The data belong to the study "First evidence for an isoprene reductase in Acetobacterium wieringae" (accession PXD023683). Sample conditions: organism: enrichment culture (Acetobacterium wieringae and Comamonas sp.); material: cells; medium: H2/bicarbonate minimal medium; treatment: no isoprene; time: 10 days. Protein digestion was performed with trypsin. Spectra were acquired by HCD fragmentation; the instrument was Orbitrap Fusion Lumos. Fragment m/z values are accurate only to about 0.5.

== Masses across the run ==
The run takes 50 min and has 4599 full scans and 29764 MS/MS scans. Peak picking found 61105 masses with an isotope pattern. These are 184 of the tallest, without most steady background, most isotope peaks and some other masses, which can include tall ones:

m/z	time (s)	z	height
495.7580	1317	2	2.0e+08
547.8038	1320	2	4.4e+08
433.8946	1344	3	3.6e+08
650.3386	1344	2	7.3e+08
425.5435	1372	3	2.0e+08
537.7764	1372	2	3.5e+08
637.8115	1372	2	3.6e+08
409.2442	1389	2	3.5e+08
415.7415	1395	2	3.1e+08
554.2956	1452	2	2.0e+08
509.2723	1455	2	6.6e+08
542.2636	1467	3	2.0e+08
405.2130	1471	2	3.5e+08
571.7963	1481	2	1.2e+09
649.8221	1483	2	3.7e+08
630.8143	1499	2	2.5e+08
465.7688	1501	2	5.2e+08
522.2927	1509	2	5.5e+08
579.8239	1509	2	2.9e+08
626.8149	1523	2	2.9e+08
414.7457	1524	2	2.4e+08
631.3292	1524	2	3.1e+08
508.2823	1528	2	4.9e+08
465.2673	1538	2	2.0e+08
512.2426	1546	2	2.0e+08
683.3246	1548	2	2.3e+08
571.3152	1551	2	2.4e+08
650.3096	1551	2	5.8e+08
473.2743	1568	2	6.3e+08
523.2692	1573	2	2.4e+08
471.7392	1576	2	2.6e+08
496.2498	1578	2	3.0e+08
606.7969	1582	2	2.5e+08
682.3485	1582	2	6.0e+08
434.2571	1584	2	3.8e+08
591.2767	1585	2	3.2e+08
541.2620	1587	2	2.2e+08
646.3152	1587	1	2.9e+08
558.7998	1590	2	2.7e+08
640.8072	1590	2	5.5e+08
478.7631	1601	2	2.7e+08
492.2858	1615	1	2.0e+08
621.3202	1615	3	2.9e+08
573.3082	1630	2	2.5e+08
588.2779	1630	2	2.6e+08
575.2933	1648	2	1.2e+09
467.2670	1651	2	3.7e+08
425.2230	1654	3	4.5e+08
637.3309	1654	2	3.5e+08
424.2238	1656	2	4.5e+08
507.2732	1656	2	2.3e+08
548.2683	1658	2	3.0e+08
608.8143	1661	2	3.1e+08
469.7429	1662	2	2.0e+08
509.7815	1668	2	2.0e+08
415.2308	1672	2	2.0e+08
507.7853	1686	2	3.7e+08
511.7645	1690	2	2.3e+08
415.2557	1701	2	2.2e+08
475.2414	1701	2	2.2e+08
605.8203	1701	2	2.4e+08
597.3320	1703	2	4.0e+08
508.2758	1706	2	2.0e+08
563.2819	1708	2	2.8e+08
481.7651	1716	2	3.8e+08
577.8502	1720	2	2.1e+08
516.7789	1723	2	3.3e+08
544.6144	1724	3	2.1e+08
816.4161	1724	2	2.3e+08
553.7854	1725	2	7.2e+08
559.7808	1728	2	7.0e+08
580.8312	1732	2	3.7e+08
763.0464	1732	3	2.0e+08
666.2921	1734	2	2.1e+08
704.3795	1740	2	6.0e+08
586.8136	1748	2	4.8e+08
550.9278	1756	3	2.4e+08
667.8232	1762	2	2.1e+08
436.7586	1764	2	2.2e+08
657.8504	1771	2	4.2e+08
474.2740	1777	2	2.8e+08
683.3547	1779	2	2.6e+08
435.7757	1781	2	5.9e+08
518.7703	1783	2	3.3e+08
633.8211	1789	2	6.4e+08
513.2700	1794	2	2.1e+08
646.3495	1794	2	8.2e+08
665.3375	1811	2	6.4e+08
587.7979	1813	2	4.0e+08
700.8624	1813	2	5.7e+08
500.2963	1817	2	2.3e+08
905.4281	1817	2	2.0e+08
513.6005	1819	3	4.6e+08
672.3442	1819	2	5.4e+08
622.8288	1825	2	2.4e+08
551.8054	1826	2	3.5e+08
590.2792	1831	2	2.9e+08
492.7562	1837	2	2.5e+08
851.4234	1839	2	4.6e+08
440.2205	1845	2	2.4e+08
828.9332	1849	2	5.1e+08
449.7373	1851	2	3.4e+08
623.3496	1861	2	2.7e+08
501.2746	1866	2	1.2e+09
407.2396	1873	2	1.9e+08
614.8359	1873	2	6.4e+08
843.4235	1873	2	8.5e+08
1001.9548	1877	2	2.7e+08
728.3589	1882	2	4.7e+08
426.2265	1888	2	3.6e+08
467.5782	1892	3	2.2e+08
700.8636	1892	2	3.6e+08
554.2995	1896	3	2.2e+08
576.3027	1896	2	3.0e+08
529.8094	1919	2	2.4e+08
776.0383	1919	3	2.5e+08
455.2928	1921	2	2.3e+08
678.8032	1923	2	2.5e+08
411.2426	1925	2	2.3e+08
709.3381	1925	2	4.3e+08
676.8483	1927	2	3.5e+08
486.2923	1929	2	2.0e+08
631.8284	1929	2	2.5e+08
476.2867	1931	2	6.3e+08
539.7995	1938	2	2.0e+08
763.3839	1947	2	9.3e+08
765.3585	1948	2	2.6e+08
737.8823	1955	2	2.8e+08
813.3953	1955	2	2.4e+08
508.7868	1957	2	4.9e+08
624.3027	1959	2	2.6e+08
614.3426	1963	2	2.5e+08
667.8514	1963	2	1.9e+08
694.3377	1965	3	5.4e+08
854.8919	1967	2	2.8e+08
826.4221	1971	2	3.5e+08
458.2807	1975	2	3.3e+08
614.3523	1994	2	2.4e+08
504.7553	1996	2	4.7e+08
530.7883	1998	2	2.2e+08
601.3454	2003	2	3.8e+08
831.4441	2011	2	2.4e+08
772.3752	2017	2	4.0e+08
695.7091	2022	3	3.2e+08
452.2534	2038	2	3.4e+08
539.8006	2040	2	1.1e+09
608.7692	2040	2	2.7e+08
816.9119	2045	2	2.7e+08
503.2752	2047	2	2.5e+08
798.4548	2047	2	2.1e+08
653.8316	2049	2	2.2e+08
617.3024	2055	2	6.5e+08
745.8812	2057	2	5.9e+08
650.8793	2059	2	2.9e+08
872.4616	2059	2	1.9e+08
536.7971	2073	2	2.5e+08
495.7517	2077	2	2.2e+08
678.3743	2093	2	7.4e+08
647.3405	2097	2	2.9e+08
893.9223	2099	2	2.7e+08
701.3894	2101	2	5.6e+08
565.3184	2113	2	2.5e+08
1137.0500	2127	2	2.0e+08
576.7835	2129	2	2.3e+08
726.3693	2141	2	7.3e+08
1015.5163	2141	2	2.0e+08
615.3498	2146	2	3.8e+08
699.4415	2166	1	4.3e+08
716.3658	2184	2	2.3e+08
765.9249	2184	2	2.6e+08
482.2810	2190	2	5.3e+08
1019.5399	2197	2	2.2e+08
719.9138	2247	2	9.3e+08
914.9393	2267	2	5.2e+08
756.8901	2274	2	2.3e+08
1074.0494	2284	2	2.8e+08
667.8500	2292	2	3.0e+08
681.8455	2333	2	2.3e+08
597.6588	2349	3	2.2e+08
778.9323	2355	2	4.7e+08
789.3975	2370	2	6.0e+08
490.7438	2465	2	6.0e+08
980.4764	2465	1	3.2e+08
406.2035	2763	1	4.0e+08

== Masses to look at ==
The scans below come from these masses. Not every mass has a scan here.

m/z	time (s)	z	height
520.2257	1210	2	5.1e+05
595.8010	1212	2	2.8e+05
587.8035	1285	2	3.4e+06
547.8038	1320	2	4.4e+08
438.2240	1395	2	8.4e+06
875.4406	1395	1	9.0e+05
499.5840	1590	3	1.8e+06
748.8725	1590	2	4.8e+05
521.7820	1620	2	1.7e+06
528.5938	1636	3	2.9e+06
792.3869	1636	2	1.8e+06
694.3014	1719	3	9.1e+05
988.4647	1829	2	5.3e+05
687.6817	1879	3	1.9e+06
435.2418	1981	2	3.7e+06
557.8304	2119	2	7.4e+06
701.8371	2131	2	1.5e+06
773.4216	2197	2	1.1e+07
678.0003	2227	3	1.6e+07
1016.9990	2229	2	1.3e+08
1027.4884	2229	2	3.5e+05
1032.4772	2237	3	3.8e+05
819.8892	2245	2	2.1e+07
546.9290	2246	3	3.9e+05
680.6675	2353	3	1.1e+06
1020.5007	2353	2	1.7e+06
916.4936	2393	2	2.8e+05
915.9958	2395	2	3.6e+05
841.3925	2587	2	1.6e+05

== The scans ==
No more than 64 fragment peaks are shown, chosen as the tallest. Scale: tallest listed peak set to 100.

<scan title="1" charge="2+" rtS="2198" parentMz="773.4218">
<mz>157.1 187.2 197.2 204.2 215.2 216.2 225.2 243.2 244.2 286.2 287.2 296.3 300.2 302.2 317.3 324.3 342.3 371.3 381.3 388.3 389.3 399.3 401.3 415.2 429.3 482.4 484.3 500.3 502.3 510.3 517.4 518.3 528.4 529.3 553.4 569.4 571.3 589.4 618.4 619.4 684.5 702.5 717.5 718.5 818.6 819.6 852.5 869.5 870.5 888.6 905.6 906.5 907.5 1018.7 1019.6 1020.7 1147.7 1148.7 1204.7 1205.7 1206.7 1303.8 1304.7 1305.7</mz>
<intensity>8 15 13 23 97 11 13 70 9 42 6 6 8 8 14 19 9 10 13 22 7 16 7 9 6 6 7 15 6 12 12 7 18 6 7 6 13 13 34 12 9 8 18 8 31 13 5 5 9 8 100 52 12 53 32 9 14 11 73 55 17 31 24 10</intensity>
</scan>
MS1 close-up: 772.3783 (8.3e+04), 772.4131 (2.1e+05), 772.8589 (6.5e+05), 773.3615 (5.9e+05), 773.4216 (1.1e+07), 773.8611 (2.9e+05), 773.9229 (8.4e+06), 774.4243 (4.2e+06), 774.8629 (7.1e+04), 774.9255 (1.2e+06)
Proposed peptide: EIVGEISTVTEAIGK [0.99]
Fragment ions: [(905.6, "y9"), (215.2, "a2"), (1204.7, "y12"), (243.2, "b2"), (1205.7, "y12 M+1"), (1018.7, "y10"), (906.5, "y9 M+1"), (618.4, "y6"), (1019.6, "y10 M+1"), (1303.8, "y13"), (818.6, "y8"), (1304.7, "y13 M+1"), (204.2, "y2"), (388.3, "y4"), (324.3, "b3-H2O"), (717.5, "y7"), (528.4, "b5"), (399.3, "b4"), (187.2, "y2-NH3"), (500.3, "a5 or y5-NH3"), (317.3, "y3"), (1147.7, "y11"), (381.3, "b4-H2O"), (819.6, "y8 M+1"), (225.2, "b2-H2O"), (517.4, "y5"), (619.4, "y6 M+1"), (510.3, "b5-H2O"), (1148.7, "y11 M+1"), (371.3, "a4 or y4-NH3"), (342.3, "b3"), (300.2, "y3-NH3"), (888.6, "y9-NH3"), (718.5, "y7 M+1"), (389.3, "y4 M+1"), (529.3, "b5 M+1")]

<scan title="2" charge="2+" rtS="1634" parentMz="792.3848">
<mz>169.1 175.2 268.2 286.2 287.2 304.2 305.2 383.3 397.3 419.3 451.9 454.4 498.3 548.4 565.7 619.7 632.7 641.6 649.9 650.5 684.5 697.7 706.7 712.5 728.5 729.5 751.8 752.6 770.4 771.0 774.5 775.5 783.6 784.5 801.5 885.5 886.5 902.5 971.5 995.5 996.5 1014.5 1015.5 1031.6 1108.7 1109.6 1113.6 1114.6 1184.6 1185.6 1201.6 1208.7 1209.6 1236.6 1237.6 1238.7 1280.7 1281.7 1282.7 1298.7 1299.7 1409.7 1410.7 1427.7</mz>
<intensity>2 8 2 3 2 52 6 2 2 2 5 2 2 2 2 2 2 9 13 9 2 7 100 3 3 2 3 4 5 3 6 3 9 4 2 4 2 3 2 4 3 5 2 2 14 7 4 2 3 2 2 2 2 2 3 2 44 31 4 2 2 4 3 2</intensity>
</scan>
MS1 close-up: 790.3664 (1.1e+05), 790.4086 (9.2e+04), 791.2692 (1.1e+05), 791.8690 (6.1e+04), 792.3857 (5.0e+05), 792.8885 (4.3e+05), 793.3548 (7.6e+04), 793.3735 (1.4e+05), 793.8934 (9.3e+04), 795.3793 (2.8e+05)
Proposed peptide: GDLPAVETPREDER [0.99]
Fragment ions: [(706.7, "y12++"), (304.2, "y2"), (1280.7, "b12"), (1281.7, "b12 M+1"), (649.9, "y11++"), (175.2, "y1"), (1014.5, "y8-NH3"), (451.9, "y7++"), (1113.6, "y9-NH3"), (1409.7, "b13"), (885.5, "y7-NH3"), (1184.6, "y10-NH3"), (1410.7, "b13 M+1"), (902.5, "y7"), (801.5, "y6"), (1031.6, "y8"), (1015.5, "y8-NH3 M+1"), (1298.7, "y11"), (419.3, "y3"), (383.3, "b4"), (1114.6, "y9-NH3 M+1"), (886.5, "y7-NH3 M+1"), (1299.7, "y11 M+1"), (268.2, "b3-H2O"), (1185.6, "y10-NH3 M+1")]

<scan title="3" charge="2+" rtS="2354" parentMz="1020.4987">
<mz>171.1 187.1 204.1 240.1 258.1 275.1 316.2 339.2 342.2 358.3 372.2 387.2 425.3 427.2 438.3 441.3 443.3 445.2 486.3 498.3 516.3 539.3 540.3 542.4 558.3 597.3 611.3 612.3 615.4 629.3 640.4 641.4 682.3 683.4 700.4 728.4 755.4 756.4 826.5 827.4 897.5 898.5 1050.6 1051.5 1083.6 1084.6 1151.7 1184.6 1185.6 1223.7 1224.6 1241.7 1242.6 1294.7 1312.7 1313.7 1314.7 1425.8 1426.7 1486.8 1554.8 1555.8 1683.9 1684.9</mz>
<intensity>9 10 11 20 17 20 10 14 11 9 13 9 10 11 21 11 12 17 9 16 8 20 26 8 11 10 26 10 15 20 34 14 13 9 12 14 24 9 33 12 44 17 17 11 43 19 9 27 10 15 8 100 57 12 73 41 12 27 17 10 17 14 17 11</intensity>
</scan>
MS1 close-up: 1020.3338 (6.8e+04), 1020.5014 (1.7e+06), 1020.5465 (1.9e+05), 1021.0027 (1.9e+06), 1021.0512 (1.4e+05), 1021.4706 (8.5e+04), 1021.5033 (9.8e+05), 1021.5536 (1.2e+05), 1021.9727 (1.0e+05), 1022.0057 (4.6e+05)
Proposed peptide: AVSVEELAGTWAADTTYAGK [0.99]
Fragment ions: [(1241.7, "y12"), (1312.7, "y13"), (1242.6, "y12 M+1"), (897.5, "y9"), (1083.6, "y10"), (1313.7, "y13 M+1"), (640.4, "y6"), (826.5, "y8"), (1184.6, "y11"), (1425.8, "y14"), (755.4, "y7"), (438.3, "y4"), (275.1, "y3"), (539.3, "y5"), (240.1, "b3-H2O"), (1084.6, "y10 M+1"), (1683.9, "y16"), (898.5, "y9 M+1"), (1426.7, "y14 M+1"), (258.1, "b3"), (1554.8, "y15"), (1223.7, "y12-H2O"), (615.4, "b6"), (339.2, "b4-H2O"), (641.4, "y6 M+1"), (1555.8, "y15 M+1"), (728.4, "b7"), (827.4, "y8 M+1"), (1294.7, "y13-H2O"), (700.4, "a7"), (204.1, "y2"), (1684.9, "y16 M+1"), (1185.6, "y11 M+1"), (187.1, "y2-NH3"), (597.3, "b6-H2O"), (171.1, "b2"), (486.3, "b5"), (756.4, "y7 M+1"), (542.4, "y10++")]

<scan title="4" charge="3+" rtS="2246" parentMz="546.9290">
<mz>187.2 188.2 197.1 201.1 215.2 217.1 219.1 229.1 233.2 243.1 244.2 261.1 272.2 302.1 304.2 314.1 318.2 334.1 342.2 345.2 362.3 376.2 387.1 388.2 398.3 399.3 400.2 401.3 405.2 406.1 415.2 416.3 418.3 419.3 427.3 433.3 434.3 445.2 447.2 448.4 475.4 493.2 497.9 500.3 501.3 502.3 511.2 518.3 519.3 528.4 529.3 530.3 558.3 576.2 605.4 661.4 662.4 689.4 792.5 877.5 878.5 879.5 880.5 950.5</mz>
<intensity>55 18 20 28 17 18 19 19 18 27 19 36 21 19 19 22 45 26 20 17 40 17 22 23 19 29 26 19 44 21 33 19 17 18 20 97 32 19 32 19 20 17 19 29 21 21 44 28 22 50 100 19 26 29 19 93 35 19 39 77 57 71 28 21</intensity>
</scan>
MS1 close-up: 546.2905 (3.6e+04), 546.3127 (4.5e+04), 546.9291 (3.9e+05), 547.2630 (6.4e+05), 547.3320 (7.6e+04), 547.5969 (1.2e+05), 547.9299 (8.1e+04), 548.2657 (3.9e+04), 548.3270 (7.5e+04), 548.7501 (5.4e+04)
Proposed peptide: MEDSLLASMDIATNK [0.99]
Fragment ions: [(433.3, "y4"), (661.4, "y6"), (879.5, "y8"), (362.3, "y3"), (792.5, "y7"), (261.1, "b2 or y2"), (662.4, "y6 M+1"), (415.2, "b8-H2O++ or y4-H2O"), (434.3, "y4 M+1"), (576.2, "b5"), (880.5, "y8 M+1"), (243.1, "b2-H2O or y2-H2O"), (558.3, "b5-H2O"), (950.5, "y9"), (689.4, "b6"), (445.2, "b4-H2O"), (233.2, "a2"), (217.1, "y4++"), (345.2, "y3-NH3 or b6++"), (376.2, "b3")]

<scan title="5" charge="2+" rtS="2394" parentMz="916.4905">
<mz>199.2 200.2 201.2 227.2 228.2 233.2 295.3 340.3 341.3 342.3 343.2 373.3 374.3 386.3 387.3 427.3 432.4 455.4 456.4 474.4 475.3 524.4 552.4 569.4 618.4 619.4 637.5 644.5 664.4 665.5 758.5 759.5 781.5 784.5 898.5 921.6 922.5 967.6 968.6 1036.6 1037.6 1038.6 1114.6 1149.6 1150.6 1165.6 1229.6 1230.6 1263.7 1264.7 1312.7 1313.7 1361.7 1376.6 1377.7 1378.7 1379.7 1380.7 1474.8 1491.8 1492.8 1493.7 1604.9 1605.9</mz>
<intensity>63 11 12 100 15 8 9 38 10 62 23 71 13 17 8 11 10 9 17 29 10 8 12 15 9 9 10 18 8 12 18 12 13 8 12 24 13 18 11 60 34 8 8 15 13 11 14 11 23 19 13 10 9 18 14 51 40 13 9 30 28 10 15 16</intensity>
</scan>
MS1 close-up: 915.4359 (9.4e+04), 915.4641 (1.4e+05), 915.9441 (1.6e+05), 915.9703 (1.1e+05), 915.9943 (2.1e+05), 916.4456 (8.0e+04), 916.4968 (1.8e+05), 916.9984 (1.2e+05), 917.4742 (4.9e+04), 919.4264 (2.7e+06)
Proposed peptide: LLLLDNIDYN(deam)GLTPEK [0.70]; or LLLLDN(deam)IDYNGLTPEK [0.10]; or something unlisted [0.20]
The fragments leave the site open.
Fragment ions, taking the likeliest candidate: [(227.2, "b2"), (373.3, "y3"), (199.2, "a2"), (1379.7, "y12"), (340.3, "b3"), (1037.6, "y9"), (474.4, "y4"), (1492.8, "y13"), (1264.7, "y11"), (644.5, "y6"), (456.4, "y4-H2O"), (1605.9, "y14"), (569.4, "y5-H2O"), (922.5, "y8"), (374.3, "y3 M+1"), (1150.6, "y10"), (1380.7, "y12 M+1"), (665.5, "b6-NH3"), (759.5, "y7"), (1493.7, "y13 M+1"), (475.3, "y4 M+1"), (1361.7, "y12-H2O"), (1474.8, "y13-H2O"), (1038.6, "y9 M+1"), (664.4, "b6-H2O")]

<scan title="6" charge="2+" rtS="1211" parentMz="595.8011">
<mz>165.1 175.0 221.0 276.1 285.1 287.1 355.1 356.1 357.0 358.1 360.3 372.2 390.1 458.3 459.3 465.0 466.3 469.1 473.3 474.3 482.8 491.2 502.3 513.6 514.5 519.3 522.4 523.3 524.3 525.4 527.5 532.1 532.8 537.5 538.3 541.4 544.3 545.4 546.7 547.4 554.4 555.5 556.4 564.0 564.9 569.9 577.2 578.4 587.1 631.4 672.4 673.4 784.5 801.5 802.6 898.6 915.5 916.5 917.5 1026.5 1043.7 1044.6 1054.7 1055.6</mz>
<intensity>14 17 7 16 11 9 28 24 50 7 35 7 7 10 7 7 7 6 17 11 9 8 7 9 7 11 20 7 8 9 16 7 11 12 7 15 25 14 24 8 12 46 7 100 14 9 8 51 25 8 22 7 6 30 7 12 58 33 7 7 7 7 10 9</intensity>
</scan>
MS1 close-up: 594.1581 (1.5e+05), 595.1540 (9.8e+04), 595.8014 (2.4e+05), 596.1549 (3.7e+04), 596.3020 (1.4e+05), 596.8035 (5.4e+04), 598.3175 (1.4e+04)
Proposed peptide: M(ox)QNEQAIGKR [0.99]
Fragment ions: [(915.5, "y8"), (360.3, "y3"), (916.5, "y8 M+1"), (801.5, "y7"), (544.3, "y5"), (587.1, "prec-H2O++"), (672.4, "y6"), (522.4, "y9++"), (473.3, "y4"), (175.0, "y1"), (276.1, "b2"), (519.3, "b4"), (458.3, "y8++"), (491.2, "a4"), (1043.7, "y9"), (372.2, "b3-H2O"), (390.1, "b3"), (673.4, "y6 M+1"), (1026.5, "y9-NH3"), (802.6, "y7 M+1"), (784.5, "y7-NH3")]

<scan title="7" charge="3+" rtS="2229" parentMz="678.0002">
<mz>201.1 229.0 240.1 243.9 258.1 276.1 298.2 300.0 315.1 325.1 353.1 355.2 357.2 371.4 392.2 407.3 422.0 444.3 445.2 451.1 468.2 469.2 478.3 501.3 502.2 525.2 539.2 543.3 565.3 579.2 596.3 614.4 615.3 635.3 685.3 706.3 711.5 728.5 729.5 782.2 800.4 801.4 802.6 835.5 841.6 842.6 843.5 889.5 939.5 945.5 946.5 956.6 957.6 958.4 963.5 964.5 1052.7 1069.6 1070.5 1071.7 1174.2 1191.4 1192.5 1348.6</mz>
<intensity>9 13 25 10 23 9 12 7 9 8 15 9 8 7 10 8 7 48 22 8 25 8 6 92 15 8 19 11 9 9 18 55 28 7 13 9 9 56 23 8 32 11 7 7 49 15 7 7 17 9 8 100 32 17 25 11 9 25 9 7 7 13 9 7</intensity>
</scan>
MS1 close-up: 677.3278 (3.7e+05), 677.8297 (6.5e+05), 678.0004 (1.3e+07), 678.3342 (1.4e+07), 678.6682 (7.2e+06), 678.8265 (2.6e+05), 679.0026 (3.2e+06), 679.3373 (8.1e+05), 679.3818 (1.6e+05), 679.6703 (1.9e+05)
Proposed peptide: EQLDAGADYLDLNIGPAEK [0.99]
Fragment ions: [(956.6, "y9"), (501.3, "y5"), (728.5, "y7"), (614.4, "y6"), (841.6, "y8"), (444.3, "y4"), (957.6, "y9 M+1"), (800.4, "b8"), (615.3, "y6 M+1"), (1069.6, "y10"), (240.1, "b2-H2O"), (468.2, "b4-H2O"), (963.5, "b9"), (729.5, "y7 M+1"), (258.1, "b2"), (539.2, "b10++ or b5-H2O"), (596.3, "b6-H2O or b11++"), (842.6, "y8 M+1"), (502.2, "y5 M+1"), (1191.4, "b11"), (685.3, "b7"), (964.5, "b9 M+1"), (801.4, "b8 M+1"), (276.1, "y2"), (711.5, "y7-NH3"), (1052.7, "y10-NH3"), (1192.5, "b11 M+1"), (1070.5, "y10 M+1"), (371.4, "b3")]

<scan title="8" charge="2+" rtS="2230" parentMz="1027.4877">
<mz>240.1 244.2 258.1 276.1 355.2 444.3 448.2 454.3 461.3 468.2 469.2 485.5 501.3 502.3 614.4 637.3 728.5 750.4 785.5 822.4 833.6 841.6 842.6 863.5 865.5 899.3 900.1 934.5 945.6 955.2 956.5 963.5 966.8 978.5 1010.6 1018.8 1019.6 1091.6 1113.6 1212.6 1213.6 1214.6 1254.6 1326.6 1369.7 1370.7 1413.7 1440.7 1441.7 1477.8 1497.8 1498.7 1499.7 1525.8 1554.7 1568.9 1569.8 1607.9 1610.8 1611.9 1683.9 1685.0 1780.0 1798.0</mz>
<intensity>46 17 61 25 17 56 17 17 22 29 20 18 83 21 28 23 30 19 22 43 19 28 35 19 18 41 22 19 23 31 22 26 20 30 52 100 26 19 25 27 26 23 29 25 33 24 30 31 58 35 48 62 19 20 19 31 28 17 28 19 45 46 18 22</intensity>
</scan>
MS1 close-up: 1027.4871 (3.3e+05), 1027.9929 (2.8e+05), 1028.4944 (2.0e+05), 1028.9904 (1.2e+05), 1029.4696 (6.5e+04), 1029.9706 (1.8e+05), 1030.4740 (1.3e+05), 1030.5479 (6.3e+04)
Proposed peptide: no reliable match

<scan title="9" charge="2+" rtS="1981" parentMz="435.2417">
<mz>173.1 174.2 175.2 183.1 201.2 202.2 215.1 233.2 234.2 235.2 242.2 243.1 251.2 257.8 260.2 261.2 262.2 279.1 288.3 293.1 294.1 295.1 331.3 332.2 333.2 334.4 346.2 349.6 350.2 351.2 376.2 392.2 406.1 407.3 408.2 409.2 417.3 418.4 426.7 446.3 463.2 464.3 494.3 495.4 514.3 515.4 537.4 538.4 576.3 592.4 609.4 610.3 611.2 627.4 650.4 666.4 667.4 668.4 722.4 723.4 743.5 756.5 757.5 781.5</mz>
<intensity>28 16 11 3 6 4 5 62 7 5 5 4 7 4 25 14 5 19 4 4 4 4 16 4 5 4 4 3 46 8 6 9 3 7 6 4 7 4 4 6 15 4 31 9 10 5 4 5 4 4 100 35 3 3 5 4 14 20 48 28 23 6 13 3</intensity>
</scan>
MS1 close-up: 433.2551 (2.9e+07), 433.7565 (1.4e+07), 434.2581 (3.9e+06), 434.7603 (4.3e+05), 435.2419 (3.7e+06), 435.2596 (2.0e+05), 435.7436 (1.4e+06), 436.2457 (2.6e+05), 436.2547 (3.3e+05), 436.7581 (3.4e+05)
Proposed peptide: FLDYALK [0.75]; or LFDSFLK [0.25]
More than one sequence is compatible with the scan.
Fragment ions, taking the likeliest candidate: [(609.4, "y5"), (233.2, "a2"), (722.4, "y6"), (494.3, "y4"), (260.2, "y2"), (331.3, "y3"), (261.2, "b2"), (495.4, "y4 M+1"), (376.2, "b3")]

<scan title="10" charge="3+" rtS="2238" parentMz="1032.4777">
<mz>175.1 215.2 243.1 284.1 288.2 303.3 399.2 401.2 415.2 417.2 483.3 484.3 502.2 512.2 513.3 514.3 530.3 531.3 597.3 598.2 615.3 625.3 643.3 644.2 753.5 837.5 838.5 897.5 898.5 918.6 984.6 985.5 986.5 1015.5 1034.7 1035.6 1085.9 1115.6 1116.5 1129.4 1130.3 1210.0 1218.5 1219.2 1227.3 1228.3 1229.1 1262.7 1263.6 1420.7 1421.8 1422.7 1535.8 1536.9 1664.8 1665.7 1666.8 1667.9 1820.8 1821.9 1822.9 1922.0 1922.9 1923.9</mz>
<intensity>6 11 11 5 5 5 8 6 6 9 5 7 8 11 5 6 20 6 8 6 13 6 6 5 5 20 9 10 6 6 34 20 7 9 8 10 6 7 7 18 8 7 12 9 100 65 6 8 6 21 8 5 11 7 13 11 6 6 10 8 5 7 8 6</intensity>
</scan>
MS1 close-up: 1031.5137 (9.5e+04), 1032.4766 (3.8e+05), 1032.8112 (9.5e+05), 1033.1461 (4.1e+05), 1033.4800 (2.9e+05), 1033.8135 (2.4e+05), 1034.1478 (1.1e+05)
Proposed peptide: LEGDDIPVSTFTGVEDGTFMSGSSAYEKR [0.99]
Fragment ions: [(1227.3, "y23++"), (984.6, "y9"), (1420.7, "y13"), (985.5, "y9 M+1"), (530.3, "b5"), (1129.4, "y21++"), (1664.8, "y15"), (615.3, "a6"), (1218.5, "y23-H2O++ or y23-NH3++"), (512.2, "b5-H2O"), (1665.7, "y15 M+1"), (215.2, "a2"), (1535.8, "y14"), (243.1, "b2"), (897.5, "y8"), (1820.8, "y17"), (1922.9, "y18 M+1"), (1034.7, "y19++"), (502.2, "a5"), (1821.9, "y17 M+1"), (1262.7, "y11"), (1421.8, "y13 M+1"), (1115.6, "y10"), (1536.9, "y14 M+1"), (1922.0, "y18"), (415.2, "b4"), (643.3, "b6"), (898.5, "y8 M+1"), (175.1, "y1"), (514.3, "b10++"), (1263.6, "y11 M+1"), (625.3, "b6-H2O"), (531.3, "b5 M+1"), (753.5, "y6"), (303.3, "y2"), (513.3, "b5-H2O M+1")]

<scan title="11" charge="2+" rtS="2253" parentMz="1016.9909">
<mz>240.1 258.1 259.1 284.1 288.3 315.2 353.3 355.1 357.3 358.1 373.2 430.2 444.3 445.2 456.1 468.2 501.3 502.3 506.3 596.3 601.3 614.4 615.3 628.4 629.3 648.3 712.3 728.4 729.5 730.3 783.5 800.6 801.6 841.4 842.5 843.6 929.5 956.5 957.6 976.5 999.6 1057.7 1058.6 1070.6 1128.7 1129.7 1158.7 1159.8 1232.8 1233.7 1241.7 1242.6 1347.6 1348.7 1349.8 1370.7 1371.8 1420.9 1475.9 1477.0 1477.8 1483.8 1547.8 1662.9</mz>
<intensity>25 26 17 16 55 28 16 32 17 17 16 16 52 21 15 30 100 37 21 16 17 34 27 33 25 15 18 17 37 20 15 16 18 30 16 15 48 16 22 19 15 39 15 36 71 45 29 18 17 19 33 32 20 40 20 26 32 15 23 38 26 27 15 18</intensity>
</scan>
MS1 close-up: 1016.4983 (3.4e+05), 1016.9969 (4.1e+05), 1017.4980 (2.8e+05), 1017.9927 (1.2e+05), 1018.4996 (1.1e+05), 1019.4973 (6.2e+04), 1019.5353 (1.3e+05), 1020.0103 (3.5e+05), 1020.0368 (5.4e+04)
Against scan 7, this peptide measures about 0.99 Da heavier. Shared peaks include that scan's b2, b8, y4 and y5.
Proposed peptide: EQLDAGADYLDLN(deam)IGPAEK [0.55]; or something unlisted [0.45]
Fragment ions: [(501.3, "y5"), (444.3, "y4"), (1348.7, "y12"), (729.5, "y7"), (502.3, "y5 M+1"), (1070.6, "y10"), (614.4, "b6 or y6"), (258.1, "b2"), (957.6, "y9"), (445.2, "y4 M+1"), (1349.8, "y12 M+1"), (1233.7, "y11"), (1662.9, "y16"), (353.3, "b3-H2O"), (596.3, "b6-H2O"), (800.6, "b8"), (1547.8, "y15")]

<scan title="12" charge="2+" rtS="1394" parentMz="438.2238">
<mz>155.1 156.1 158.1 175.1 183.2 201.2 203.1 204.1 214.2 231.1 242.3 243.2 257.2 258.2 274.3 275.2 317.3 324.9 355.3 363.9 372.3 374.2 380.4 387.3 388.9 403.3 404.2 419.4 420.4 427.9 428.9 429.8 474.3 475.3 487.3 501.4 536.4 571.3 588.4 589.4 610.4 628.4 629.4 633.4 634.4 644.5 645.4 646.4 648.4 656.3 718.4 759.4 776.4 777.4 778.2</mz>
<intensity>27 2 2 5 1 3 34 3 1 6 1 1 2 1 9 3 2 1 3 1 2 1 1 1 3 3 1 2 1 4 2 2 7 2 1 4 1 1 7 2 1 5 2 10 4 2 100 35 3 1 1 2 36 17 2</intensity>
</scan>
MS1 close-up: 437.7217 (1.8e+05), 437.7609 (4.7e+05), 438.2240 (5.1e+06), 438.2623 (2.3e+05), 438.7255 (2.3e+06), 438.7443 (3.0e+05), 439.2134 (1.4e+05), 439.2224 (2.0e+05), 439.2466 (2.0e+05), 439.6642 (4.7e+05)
Proposed peptide: VMGNAEVR [0.99]
Fragment ions: [(645.4, "y6"), (776.4, "y7"), (646.4, "y6 M+1"), (203.1, "a2"), (777.4, "y7 M+1"), (274.3, "y2"), (588.4, "y5"), (474.3, "y4"), (231.1, "b2"), (628.4, "y6-NH3"), (175.1, "y1"), (403.3, "y3"), (388.9, "y7++"), (589.4, "y5 M+1"), (257.2, "y2-NH3"), (475.3, "y4 M+1"), (629.4, "y6-NH3 M+1"), (404.2, "y3 M+1")]

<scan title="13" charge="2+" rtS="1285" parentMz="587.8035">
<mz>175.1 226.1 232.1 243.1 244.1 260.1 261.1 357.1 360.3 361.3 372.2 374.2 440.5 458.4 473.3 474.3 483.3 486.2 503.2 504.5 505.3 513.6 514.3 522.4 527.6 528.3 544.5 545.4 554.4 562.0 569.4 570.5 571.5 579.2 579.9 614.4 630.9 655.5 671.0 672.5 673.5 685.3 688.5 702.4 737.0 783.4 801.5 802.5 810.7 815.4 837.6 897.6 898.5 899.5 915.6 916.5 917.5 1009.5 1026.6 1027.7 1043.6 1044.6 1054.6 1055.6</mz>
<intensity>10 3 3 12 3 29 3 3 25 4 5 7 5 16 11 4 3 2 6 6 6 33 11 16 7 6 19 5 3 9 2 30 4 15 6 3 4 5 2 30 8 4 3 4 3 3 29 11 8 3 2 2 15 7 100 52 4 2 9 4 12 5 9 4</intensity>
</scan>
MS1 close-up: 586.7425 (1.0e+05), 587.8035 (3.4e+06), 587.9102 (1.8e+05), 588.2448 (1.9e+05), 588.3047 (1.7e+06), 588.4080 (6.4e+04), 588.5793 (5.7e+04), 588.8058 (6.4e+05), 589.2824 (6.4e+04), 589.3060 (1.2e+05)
Relative to scan 6, this peptide measures about 16.00 Da lighter. Shared peaks include scan 6's y4, y5, y6, y7, y8, y8++, y9 and y9++. Moved by the same mass: that scan's b2 to 260.1, b3 to 374.2, b4 to 503.2.
Proposed peptide: MQNEQAIGKR [0.99]
Fragment ions: [(915.6, "y8"), (916.5, "y8 M+1"), (513.6, "y9-H2O++"), (672.5, "y6"), (801.5, "y7"), (260.1, "b2"), (360.3, "y3"), (544.5, "y5"), (522.4, "y9++"), (458.4, "y8++"), (579.2, "prec-H2O++"), (898.5, "y8-NH3"), (243.1, "b2-NH3"), (1043.6, "y9"), (473.3, "y4"), (802.5, "y7 M+1"), (175.1, "y1"), (1026.6, "y9-NH3"), (673.5, "y6 M+1"), (899.5, "y8-NH3 M+1"), (374.2, "b3"), (503.2, "b4"), (545.4, "y5 M+1"), (655.5, "y6-NH3"), (1044.6, "y9 M+1"), (702.4, "b6"), (474.3, "y4 M+1"), (1027.7, "y9-NH3 M+1"), (361.3, "y3 M+1"), (685.3, "b6-NH3"), (232.1, "a2"), (815.4, "b7"), (614.4, "b5-NH3"), (357.1, "b3-NH3"), (783.4, "y7-H2O"), (897.6, "y8-H2O"), (486.2, "b4-NH3")]

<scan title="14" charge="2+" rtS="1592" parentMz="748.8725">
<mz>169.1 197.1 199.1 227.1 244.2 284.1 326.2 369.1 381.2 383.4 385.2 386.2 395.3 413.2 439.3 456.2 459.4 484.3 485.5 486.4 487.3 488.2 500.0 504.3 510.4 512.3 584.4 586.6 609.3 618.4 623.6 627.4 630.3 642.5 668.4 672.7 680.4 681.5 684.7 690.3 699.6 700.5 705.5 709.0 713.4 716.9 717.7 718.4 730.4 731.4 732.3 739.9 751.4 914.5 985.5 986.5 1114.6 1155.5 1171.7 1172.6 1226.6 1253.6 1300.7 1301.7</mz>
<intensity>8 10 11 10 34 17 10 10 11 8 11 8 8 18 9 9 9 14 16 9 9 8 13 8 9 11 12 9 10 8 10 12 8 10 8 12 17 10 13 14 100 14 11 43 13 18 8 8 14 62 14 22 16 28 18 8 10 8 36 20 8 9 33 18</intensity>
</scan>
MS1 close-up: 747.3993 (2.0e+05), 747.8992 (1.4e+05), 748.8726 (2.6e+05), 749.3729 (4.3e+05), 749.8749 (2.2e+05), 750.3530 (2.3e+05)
Proposed peptide: VPEGEAYAAVEHPK [0.99]
Fragment ions: [(699.6, "y13++"), (1171.7, "y11"), (244.2, "y2"), (1300.7, "y12"), (914.5, "y8"), (739.9, "prec-H2O++"), (1172.6, "y11 M+1"), (985.5, "y9"), (1301.7, "y12 M+1"), (680.4, "y6"), (751.4, "y7"), (484.3, "a5"), (627.4, "b12++"), (512.3, "b5"), (381.2, "y3"), (609.3, "y5"), (1114.6, "y10"), (227.1, "y2-NH3"), (326.2, "b3"), (197.1, "b2"), (1253.6, "b12"), (586.6, "y11++"), (510.4, "y4"), (169.1, "a2"), (986.5, "y9 M+1"), (718.4, "a7")]

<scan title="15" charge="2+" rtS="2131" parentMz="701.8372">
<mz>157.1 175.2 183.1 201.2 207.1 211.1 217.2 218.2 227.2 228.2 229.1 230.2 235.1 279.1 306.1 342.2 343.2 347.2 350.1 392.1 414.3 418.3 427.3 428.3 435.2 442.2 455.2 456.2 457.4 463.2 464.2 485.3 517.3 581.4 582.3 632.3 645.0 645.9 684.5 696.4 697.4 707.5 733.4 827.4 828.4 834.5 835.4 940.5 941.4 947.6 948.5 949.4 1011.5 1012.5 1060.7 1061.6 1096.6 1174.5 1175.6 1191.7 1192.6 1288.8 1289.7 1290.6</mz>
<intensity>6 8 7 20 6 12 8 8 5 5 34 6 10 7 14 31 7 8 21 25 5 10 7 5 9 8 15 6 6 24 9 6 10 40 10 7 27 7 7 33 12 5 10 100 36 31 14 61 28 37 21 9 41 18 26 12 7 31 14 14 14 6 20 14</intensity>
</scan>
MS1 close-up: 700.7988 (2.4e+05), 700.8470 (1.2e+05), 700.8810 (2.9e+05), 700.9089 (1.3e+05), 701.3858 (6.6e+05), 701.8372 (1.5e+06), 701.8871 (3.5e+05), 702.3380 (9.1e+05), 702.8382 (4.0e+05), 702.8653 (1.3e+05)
Proposed peptide: IDYAIMDYATAR [0.99]
Fragment ions: [(827.4, "y7"), (940.5, "y8"), (1011.5, "y9"), (581.4, "y5"), (828.4, "y7 M+1"), (229.1, "b2"), (696.4, "y6"), (1174.5, "y10"), (941.4, "y8 M+1"), (392.1, "b3"), (463.2, "b4"), (201.2, "a2"), (1289.7, "y11"), (1012.5, "y9 M+1"), (1290.6, "y11 M+1"), (1175.6, "y10 M+1"), (211.1, "b2-H2O"), (697.4, "y6 M+1"), (582.3, "y5 M+1"), (418.3, "y4"), (435.2, "a4"), (464.2, "b4 M+1"), (347.2, "y3"), (175.2, "y1"), (157.1, "y1-H2O"), (228.2, "y2-H2O"), (707.5, "b6"), (414.3, "y7++")]

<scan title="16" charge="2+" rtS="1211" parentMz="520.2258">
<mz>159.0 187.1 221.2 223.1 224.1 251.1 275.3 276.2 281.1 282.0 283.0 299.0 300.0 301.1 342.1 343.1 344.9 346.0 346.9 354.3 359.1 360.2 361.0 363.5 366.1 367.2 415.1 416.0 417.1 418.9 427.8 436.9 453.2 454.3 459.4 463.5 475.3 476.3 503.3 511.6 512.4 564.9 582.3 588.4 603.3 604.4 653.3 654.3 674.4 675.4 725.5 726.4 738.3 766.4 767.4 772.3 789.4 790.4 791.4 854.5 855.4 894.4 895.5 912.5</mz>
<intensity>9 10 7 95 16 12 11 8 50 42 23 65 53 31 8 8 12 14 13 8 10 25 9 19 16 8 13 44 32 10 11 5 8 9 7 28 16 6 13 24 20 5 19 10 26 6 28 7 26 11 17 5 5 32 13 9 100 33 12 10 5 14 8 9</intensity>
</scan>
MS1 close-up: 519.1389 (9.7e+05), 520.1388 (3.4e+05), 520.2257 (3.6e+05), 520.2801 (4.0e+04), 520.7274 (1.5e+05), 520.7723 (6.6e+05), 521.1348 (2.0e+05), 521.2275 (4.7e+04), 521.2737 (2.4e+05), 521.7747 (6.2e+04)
Proposed peptide: SYDAQDGQR [0.99]
Fragment ions: [(789.4, "y7"), (223.1, "a2"), (790.4, "y7 M+1"), (674.4, "y6"), (603.3, "y5"), (360.2, "y3"), (475.3, "y4"), (366.1, "b3"), (251.1, "b2"), (675.4, "y6 M+1"), (772.3, "y7-NH3"), (361.0, "y3 M+1"), (476.3, "y4 M+1"), (604.4, "y5 M+1")]

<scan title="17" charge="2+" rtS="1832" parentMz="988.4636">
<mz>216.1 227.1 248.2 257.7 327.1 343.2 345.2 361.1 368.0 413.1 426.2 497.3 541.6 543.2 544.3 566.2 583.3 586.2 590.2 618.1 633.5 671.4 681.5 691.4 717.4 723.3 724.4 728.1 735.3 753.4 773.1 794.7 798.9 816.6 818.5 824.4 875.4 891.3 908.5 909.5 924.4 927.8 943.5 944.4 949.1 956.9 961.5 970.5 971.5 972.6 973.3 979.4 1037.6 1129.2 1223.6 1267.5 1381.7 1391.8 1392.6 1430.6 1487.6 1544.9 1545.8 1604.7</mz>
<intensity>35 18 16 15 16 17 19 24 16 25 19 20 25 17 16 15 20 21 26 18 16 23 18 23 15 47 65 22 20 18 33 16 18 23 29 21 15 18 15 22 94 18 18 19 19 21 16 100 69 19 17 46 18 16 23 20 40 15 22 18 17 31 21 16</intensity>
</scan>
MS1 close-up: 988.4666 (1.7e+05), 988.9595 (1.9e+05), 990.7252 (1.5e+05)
Proposed peptide: AGSESYGTADKDFSAQLTK [0.99]
Fragment ions: [(924.4, "y17++"), (979.4, "prec-H2O++"), (1381.7, "y13"), (216.1, "b3"), (773.1, "y14++"), (1544.9, "y14"), (361.1, "y3"), (816.6, "y15++"), (691.4, "y13++"), (1223.6, "y11"), (909.5, "y8"), (824.4, "b9"), (1545.8, "y14 M+1"), (735.3, "b8-H2O"), (345.2, "b4"), (753.4, "b8"), (1037.6, "y9"), (343.2, "y3-H2O"), (1487.6, "b15"), (327.1, "b4-H2O"), (248.2, "y2")]

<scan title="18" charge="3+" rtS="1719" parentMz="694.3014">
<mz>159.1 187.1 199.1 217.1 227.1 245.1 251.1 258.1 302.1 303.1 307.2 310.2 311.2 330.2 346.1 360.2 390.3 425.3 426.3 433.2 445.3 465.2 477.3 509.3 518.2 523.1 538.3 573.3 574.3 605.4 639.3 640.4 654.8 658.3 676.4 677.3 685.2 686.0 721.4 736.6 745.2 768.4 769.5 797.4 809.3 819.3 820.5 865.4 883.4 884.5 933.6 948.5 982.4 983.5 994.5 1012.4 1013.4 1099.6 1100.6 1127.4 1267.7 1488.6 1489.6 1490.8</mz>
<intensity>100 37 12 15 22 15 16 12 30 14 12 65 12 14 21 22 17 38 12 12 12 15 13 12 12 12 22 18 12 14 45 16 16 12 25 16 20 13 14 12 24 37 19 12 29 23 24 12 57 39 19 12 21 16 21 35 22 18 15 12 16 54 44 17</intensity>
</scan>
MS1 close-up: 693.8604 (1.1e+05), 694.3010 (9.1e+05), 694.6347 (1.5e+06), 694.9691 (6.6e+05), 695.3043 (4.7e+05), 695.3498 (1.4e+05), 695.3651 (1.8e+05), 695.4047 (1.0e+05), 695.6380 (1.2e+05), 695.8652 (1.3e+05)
Proposed peptide: DADYKPEYSEDETIDYK [0.99]
Fragment ions: [(159.1, "a2"), (310.2, "y2"), (883.4, "y7"), (1488.6, "y12"), (639.3, "y5"), (1489.6, "y12 M+1"), (884.5, "y7 M+1"), (425.3, "y3"), (768.4, "y6"), (187.1, "b2"), (1012.4, "y8"), (302.1, "b3"), (809.3, "y13++"), (745.2, "y12++"), (819.3, "b7"), (538.3, "y4"), (1013.4, "y8 M+1"), (346.1, "b6++"), (982.4, "b8"), (994.5, "y8-H2O"), (769.5, "y6 M+1"), (1099.6, "y9"), (640.4, "y5 M+1"), (465.2, "b4"), (1100.6, "y9 M+1"), (426.3, "y3 M+1"), (865.4, "y7-H2O")]

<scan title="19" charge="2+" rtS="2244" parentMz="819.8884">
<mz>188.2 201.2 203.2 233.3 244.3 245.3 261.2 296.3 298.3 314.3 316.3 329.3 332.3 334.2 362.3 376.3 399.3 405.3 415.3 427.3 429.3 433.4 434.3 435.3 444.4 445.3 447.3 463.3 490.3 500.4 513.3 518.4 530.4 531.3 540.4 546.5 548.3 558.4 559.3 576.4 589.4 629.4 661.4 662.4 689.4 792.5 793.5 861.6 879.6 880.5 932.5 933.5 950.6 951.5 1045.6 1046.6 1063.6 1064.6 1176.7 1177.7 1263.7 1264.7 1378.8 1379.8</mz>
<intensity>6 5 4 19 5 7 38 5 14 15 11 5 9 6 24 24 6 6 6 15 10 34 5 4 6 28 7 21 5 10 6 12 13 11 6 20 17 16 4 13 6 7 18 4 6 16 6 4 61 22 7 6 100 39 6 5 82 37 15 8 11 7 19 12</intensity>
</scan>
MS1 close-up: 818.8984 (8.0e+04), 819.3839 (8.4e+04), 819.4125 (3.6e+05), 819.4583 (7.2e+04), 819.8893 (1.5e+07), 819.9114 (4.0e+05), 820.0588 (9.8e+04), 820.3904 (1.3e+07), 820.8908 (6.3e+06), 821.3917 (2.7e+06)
The same neutral mass as scan 4, in a different charge state and at about the same time. Recurring here: scan 4's b5, b6, y3, y4, y6, y7, y8 and y9.
Proposed peptide: MEDSLLASMDIATNK [0.99]
Fragment ions: [(950.6, "y9"), (1063.6, "y10"), (879.6, "y8"), (951.5, "y9 M+1"), (261.2, "y2 or b2"), (1064.6, "y10 M+1"), (433.4, "y4"), (445.3, "b4-H2O"), (376.3, "b3"), (362.3, "y3"), (880.5, "y8 M+1"), (463.3, "b4"), (546.5, "y5"), (233.3, "a2"), (1378.8, "y13 or b13"), (661.4, "y6"), (548.3, "a5"), (558.4, "b5-H2O"), (792.5, "y7"), (1176.7, "y11"), (576.4, "b5"), (1263.7, "y12"), (1177.7, "y11 M+1"), (1264.7, "y12 M+1"), (932.5, "y9-H2O"), (793.5, "y7 M+1"), (415.3, "y4-H2O"), (1045.6, "y10-H2O"), (689.4, "b6"), (434.3, "y4 M+1"), (244.3, "y2-NH3"), (662.4, "y6 M+1"), (861.6, "y8-H2O")]

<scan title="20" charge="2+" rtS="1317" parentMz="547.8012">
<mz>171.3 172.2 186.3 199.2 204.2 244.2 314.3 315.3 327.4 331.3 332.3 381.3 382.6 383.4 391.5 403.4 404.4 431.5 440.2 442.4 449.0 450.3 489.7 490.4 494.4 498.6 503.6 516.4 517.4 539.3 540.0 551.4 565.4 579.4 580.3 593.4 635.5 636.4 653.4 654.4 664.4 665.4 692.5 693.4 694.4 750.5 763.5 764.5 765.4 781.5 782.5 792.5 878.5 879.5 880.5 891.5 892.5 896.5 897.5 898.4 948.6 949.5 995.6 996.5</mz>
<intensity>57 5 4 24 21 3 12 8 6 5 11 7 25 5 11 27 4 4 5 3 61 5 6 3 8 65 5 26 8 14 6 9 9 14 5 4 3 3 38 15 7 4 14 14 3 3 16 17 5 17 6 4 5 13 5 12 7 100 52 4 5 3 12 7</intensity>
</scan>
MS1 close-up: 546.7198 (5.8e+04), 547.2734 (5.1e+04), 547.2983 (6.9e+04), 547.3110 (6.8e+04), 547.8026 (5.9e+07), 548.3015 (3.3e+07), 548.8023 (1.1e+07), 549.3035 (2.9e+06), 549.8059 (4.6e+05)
Proposed peptide: no peptide assigned

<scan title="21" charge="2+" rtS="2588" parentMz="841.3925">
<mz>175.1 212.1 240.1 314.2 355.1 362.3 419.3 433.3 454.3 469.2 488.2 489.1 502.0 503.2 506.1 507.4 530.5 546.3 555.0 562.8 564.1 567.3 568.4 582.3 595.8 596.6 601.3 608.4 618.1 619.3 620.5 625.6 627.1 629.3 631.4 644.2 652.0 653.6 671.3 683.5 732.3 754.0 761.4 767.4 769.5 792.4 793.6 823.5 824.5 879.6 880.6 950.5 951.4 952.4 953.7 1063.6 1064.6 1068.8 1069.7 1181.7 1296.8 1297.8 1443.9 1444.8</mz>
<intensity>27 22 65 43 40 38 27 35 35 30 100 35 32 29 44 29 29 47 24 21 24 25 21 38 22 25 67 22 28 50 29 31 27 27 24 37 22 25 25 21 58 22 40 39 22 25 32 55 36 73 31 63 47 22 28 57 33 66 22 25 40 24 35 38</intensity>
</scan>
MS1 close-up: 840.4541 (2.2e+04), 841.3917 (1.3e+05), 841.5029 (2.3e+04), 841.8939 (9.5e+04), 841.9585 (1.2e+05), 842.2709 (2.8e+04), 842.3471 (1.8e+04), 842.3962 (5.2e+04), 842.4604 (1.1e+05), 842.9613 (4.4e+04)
Against scan 4, this peptide measures about 43.01 Da heavier. Recurring here: that scan's y3, y4, y7, y8 and y9. Shifted by that mass: scan 4's b3 to 419.3, b5 to 619.3, b6 to 732.3.
Proposed peptide: (carb)-MEDSLLASMDIATNK [0.90]
Fragment ions: [(488.2, "b4-H2O"), (879.6, "y8"), (601.3, "b5-H2O"), (950.5, "y9"), (732.3, "b6"), (1063.6, "y10"), (619.3, "b5"), (546.3, "y5"), (951.4, "y9 M+1"), (506.1, "b4"), (362.3, "y3"), (489.1, "b4-H2O M+1"), (433.3, "y4"), (1064.6, "y10 M+1"), (880.6, "y8 M+1"), (175.1, "b1"), (419.3, "b3"), (792.4, "y7")]

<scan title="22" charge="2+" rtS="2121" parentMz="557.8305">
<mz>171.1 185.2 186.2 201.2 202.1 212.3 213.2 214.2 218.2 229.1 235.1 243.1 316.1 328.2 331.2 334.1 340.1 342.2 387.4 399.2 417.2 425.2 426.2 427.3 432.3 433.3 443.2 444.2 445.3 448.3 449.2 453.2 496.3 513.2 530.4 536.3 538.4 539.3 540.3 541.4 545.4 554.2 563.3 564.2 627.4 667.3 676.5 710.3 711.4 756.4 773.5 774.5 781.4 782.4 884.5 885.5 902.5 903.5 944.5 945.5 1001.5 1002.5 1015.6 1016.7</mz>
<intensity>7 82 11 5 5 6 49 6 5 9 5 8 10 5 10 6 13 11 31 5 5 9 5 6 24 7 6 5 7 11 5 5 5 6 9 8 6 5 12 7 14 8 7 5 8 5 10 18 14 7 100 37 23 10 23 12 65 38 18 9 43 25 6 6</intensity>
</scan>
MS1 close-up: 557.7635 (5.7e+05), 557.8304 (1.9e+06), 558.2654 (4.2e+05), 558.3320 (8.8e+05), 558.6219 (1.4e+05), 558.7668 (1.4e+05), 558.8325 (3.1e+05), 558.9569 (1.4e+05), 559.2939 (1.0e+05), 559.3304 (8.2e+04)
Proposed peptide: VIEPMITLAK [0.99]
Fragment ions: [(773.5, "y7"), (185.2, "a2"), (902.5, "y8"), (213.2, "b2"), (903.5, "y8 M+1"), (774.5, "y7 M+1"), (387.4, "y7++"), (432.3, "y4"), (884.5, "y8-H2O"), (545.4, "y5"), (342.2, "b3"), (331.2, "y3"), (676.5, "y6"), (433.3, "y4 M+1"), (1015.6, "y9"), (201.2, "y2-NH3"), (218.2, "y2")]

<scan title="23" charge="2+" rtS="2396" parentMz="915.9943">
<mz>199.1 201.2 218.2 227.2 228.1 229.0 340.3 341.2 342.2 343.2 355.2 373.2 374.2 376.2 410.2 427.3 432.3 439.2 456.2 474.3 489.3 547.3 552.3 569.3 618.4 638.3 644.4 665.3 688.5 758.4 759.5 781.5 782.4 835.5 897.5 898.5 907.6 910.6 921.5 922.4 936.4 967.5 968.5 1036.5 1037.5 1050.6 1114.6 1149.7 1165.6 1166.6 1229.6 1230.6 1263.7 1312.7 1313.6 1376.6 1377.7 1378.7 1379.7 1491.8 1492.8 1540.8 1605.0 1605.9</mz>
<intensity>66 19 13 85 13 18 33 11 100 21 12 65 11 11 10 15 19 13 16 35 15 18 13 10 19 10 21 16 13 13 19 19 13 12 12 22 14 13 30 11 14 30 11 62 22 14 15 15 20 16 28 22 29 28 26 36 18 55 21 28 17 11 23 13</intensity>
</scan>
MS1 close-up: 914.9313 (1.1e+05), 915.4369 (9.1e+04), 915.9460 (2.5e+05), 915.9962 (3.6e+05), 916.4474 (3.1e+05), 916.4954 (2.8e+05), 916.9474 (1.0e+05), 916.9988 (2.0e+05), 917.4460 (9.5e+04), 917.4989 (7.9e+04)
Proposed peptide: LLLLDNIDYNGLTPEK [0.99]
Fragment ions: [(227.2, "b2"), (199.1, "a2"), (373.2, "y3"), (1036.5, "y9"), (1378.7, "y12"), (474.3, "y4"), (340.3, "b3"), (921.5, "y8"), (1263.7, "y11"), (1491.8, "y13"), (1605.0, "y14"), (1037.5, "y9 M+1"), (644.4, "y6"), (1379.7, "y12 M+1"), (1492.8, "y13 M+1"), (1149.7, "y10"), (1605.9, "y14 M+1"), (758.4, "y7"), (910.6, "b8"), (355.2, "y3-H2O"), (374.2, "y3 M+1"), (922.4, "y8 M+1"), (569.3, "y5-H2O")]

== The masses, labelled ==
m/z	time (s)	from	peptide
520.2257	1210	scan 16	SYDAQDGQR
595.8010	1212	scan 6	M(ox)QNEQAIGKR
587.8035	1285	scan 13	MQNEQAIGKR
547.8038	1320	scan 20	unknown
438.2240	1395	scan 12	VMGNAEVR
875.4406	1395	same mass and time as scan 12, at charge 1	VMGNAEVR
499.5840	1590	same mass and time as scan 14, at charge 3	VPEGEAYAAVEHPK
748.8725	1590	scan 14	VPEGEAYAAVEHPK
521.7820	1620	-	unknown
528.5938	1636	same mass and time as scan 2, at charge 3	GDLPAVETPREDER
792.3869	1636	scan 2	GDLPAVETPREDER
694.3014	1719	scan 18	DADYKPEYSEDETIDYK
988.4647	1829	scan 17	AGSESYGTADKDFSAQLTK
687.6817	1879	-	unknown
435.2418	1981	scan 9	FLDYALK (uncertain)
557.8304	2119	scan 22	VIEPMITLAK
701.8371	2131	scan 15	IDYAIMDYATAR
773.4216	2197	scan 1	EIVGEISTVTEAIGK
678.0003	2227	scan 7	EQLDAGADYLDLNIGPAEK
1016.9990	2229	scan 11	EQLDAGADYLDLN(deam)IGPAEK (uncertain)
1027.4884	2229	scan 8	unknown
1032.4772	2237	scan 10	LEGDDIPVSTFTGVEDGTFMSGSSAYEKR
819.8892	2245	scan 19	MEDSLLASMDIATNK
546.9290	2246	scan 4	MEDSLLASMDIATNK
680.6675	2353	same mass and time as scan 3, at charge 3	AVSVEELAGTWAADTTYAGK
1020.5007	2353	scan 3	AVSVEELAGTWAADTTYAGK
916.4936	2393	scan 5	LLLLDNIDYN(deam)GLTPEK (uncertain)
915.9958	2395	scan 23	LLLLDNIDYNGLTPEK
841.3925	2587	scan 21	(carb)-MEDSLLASMDIATNK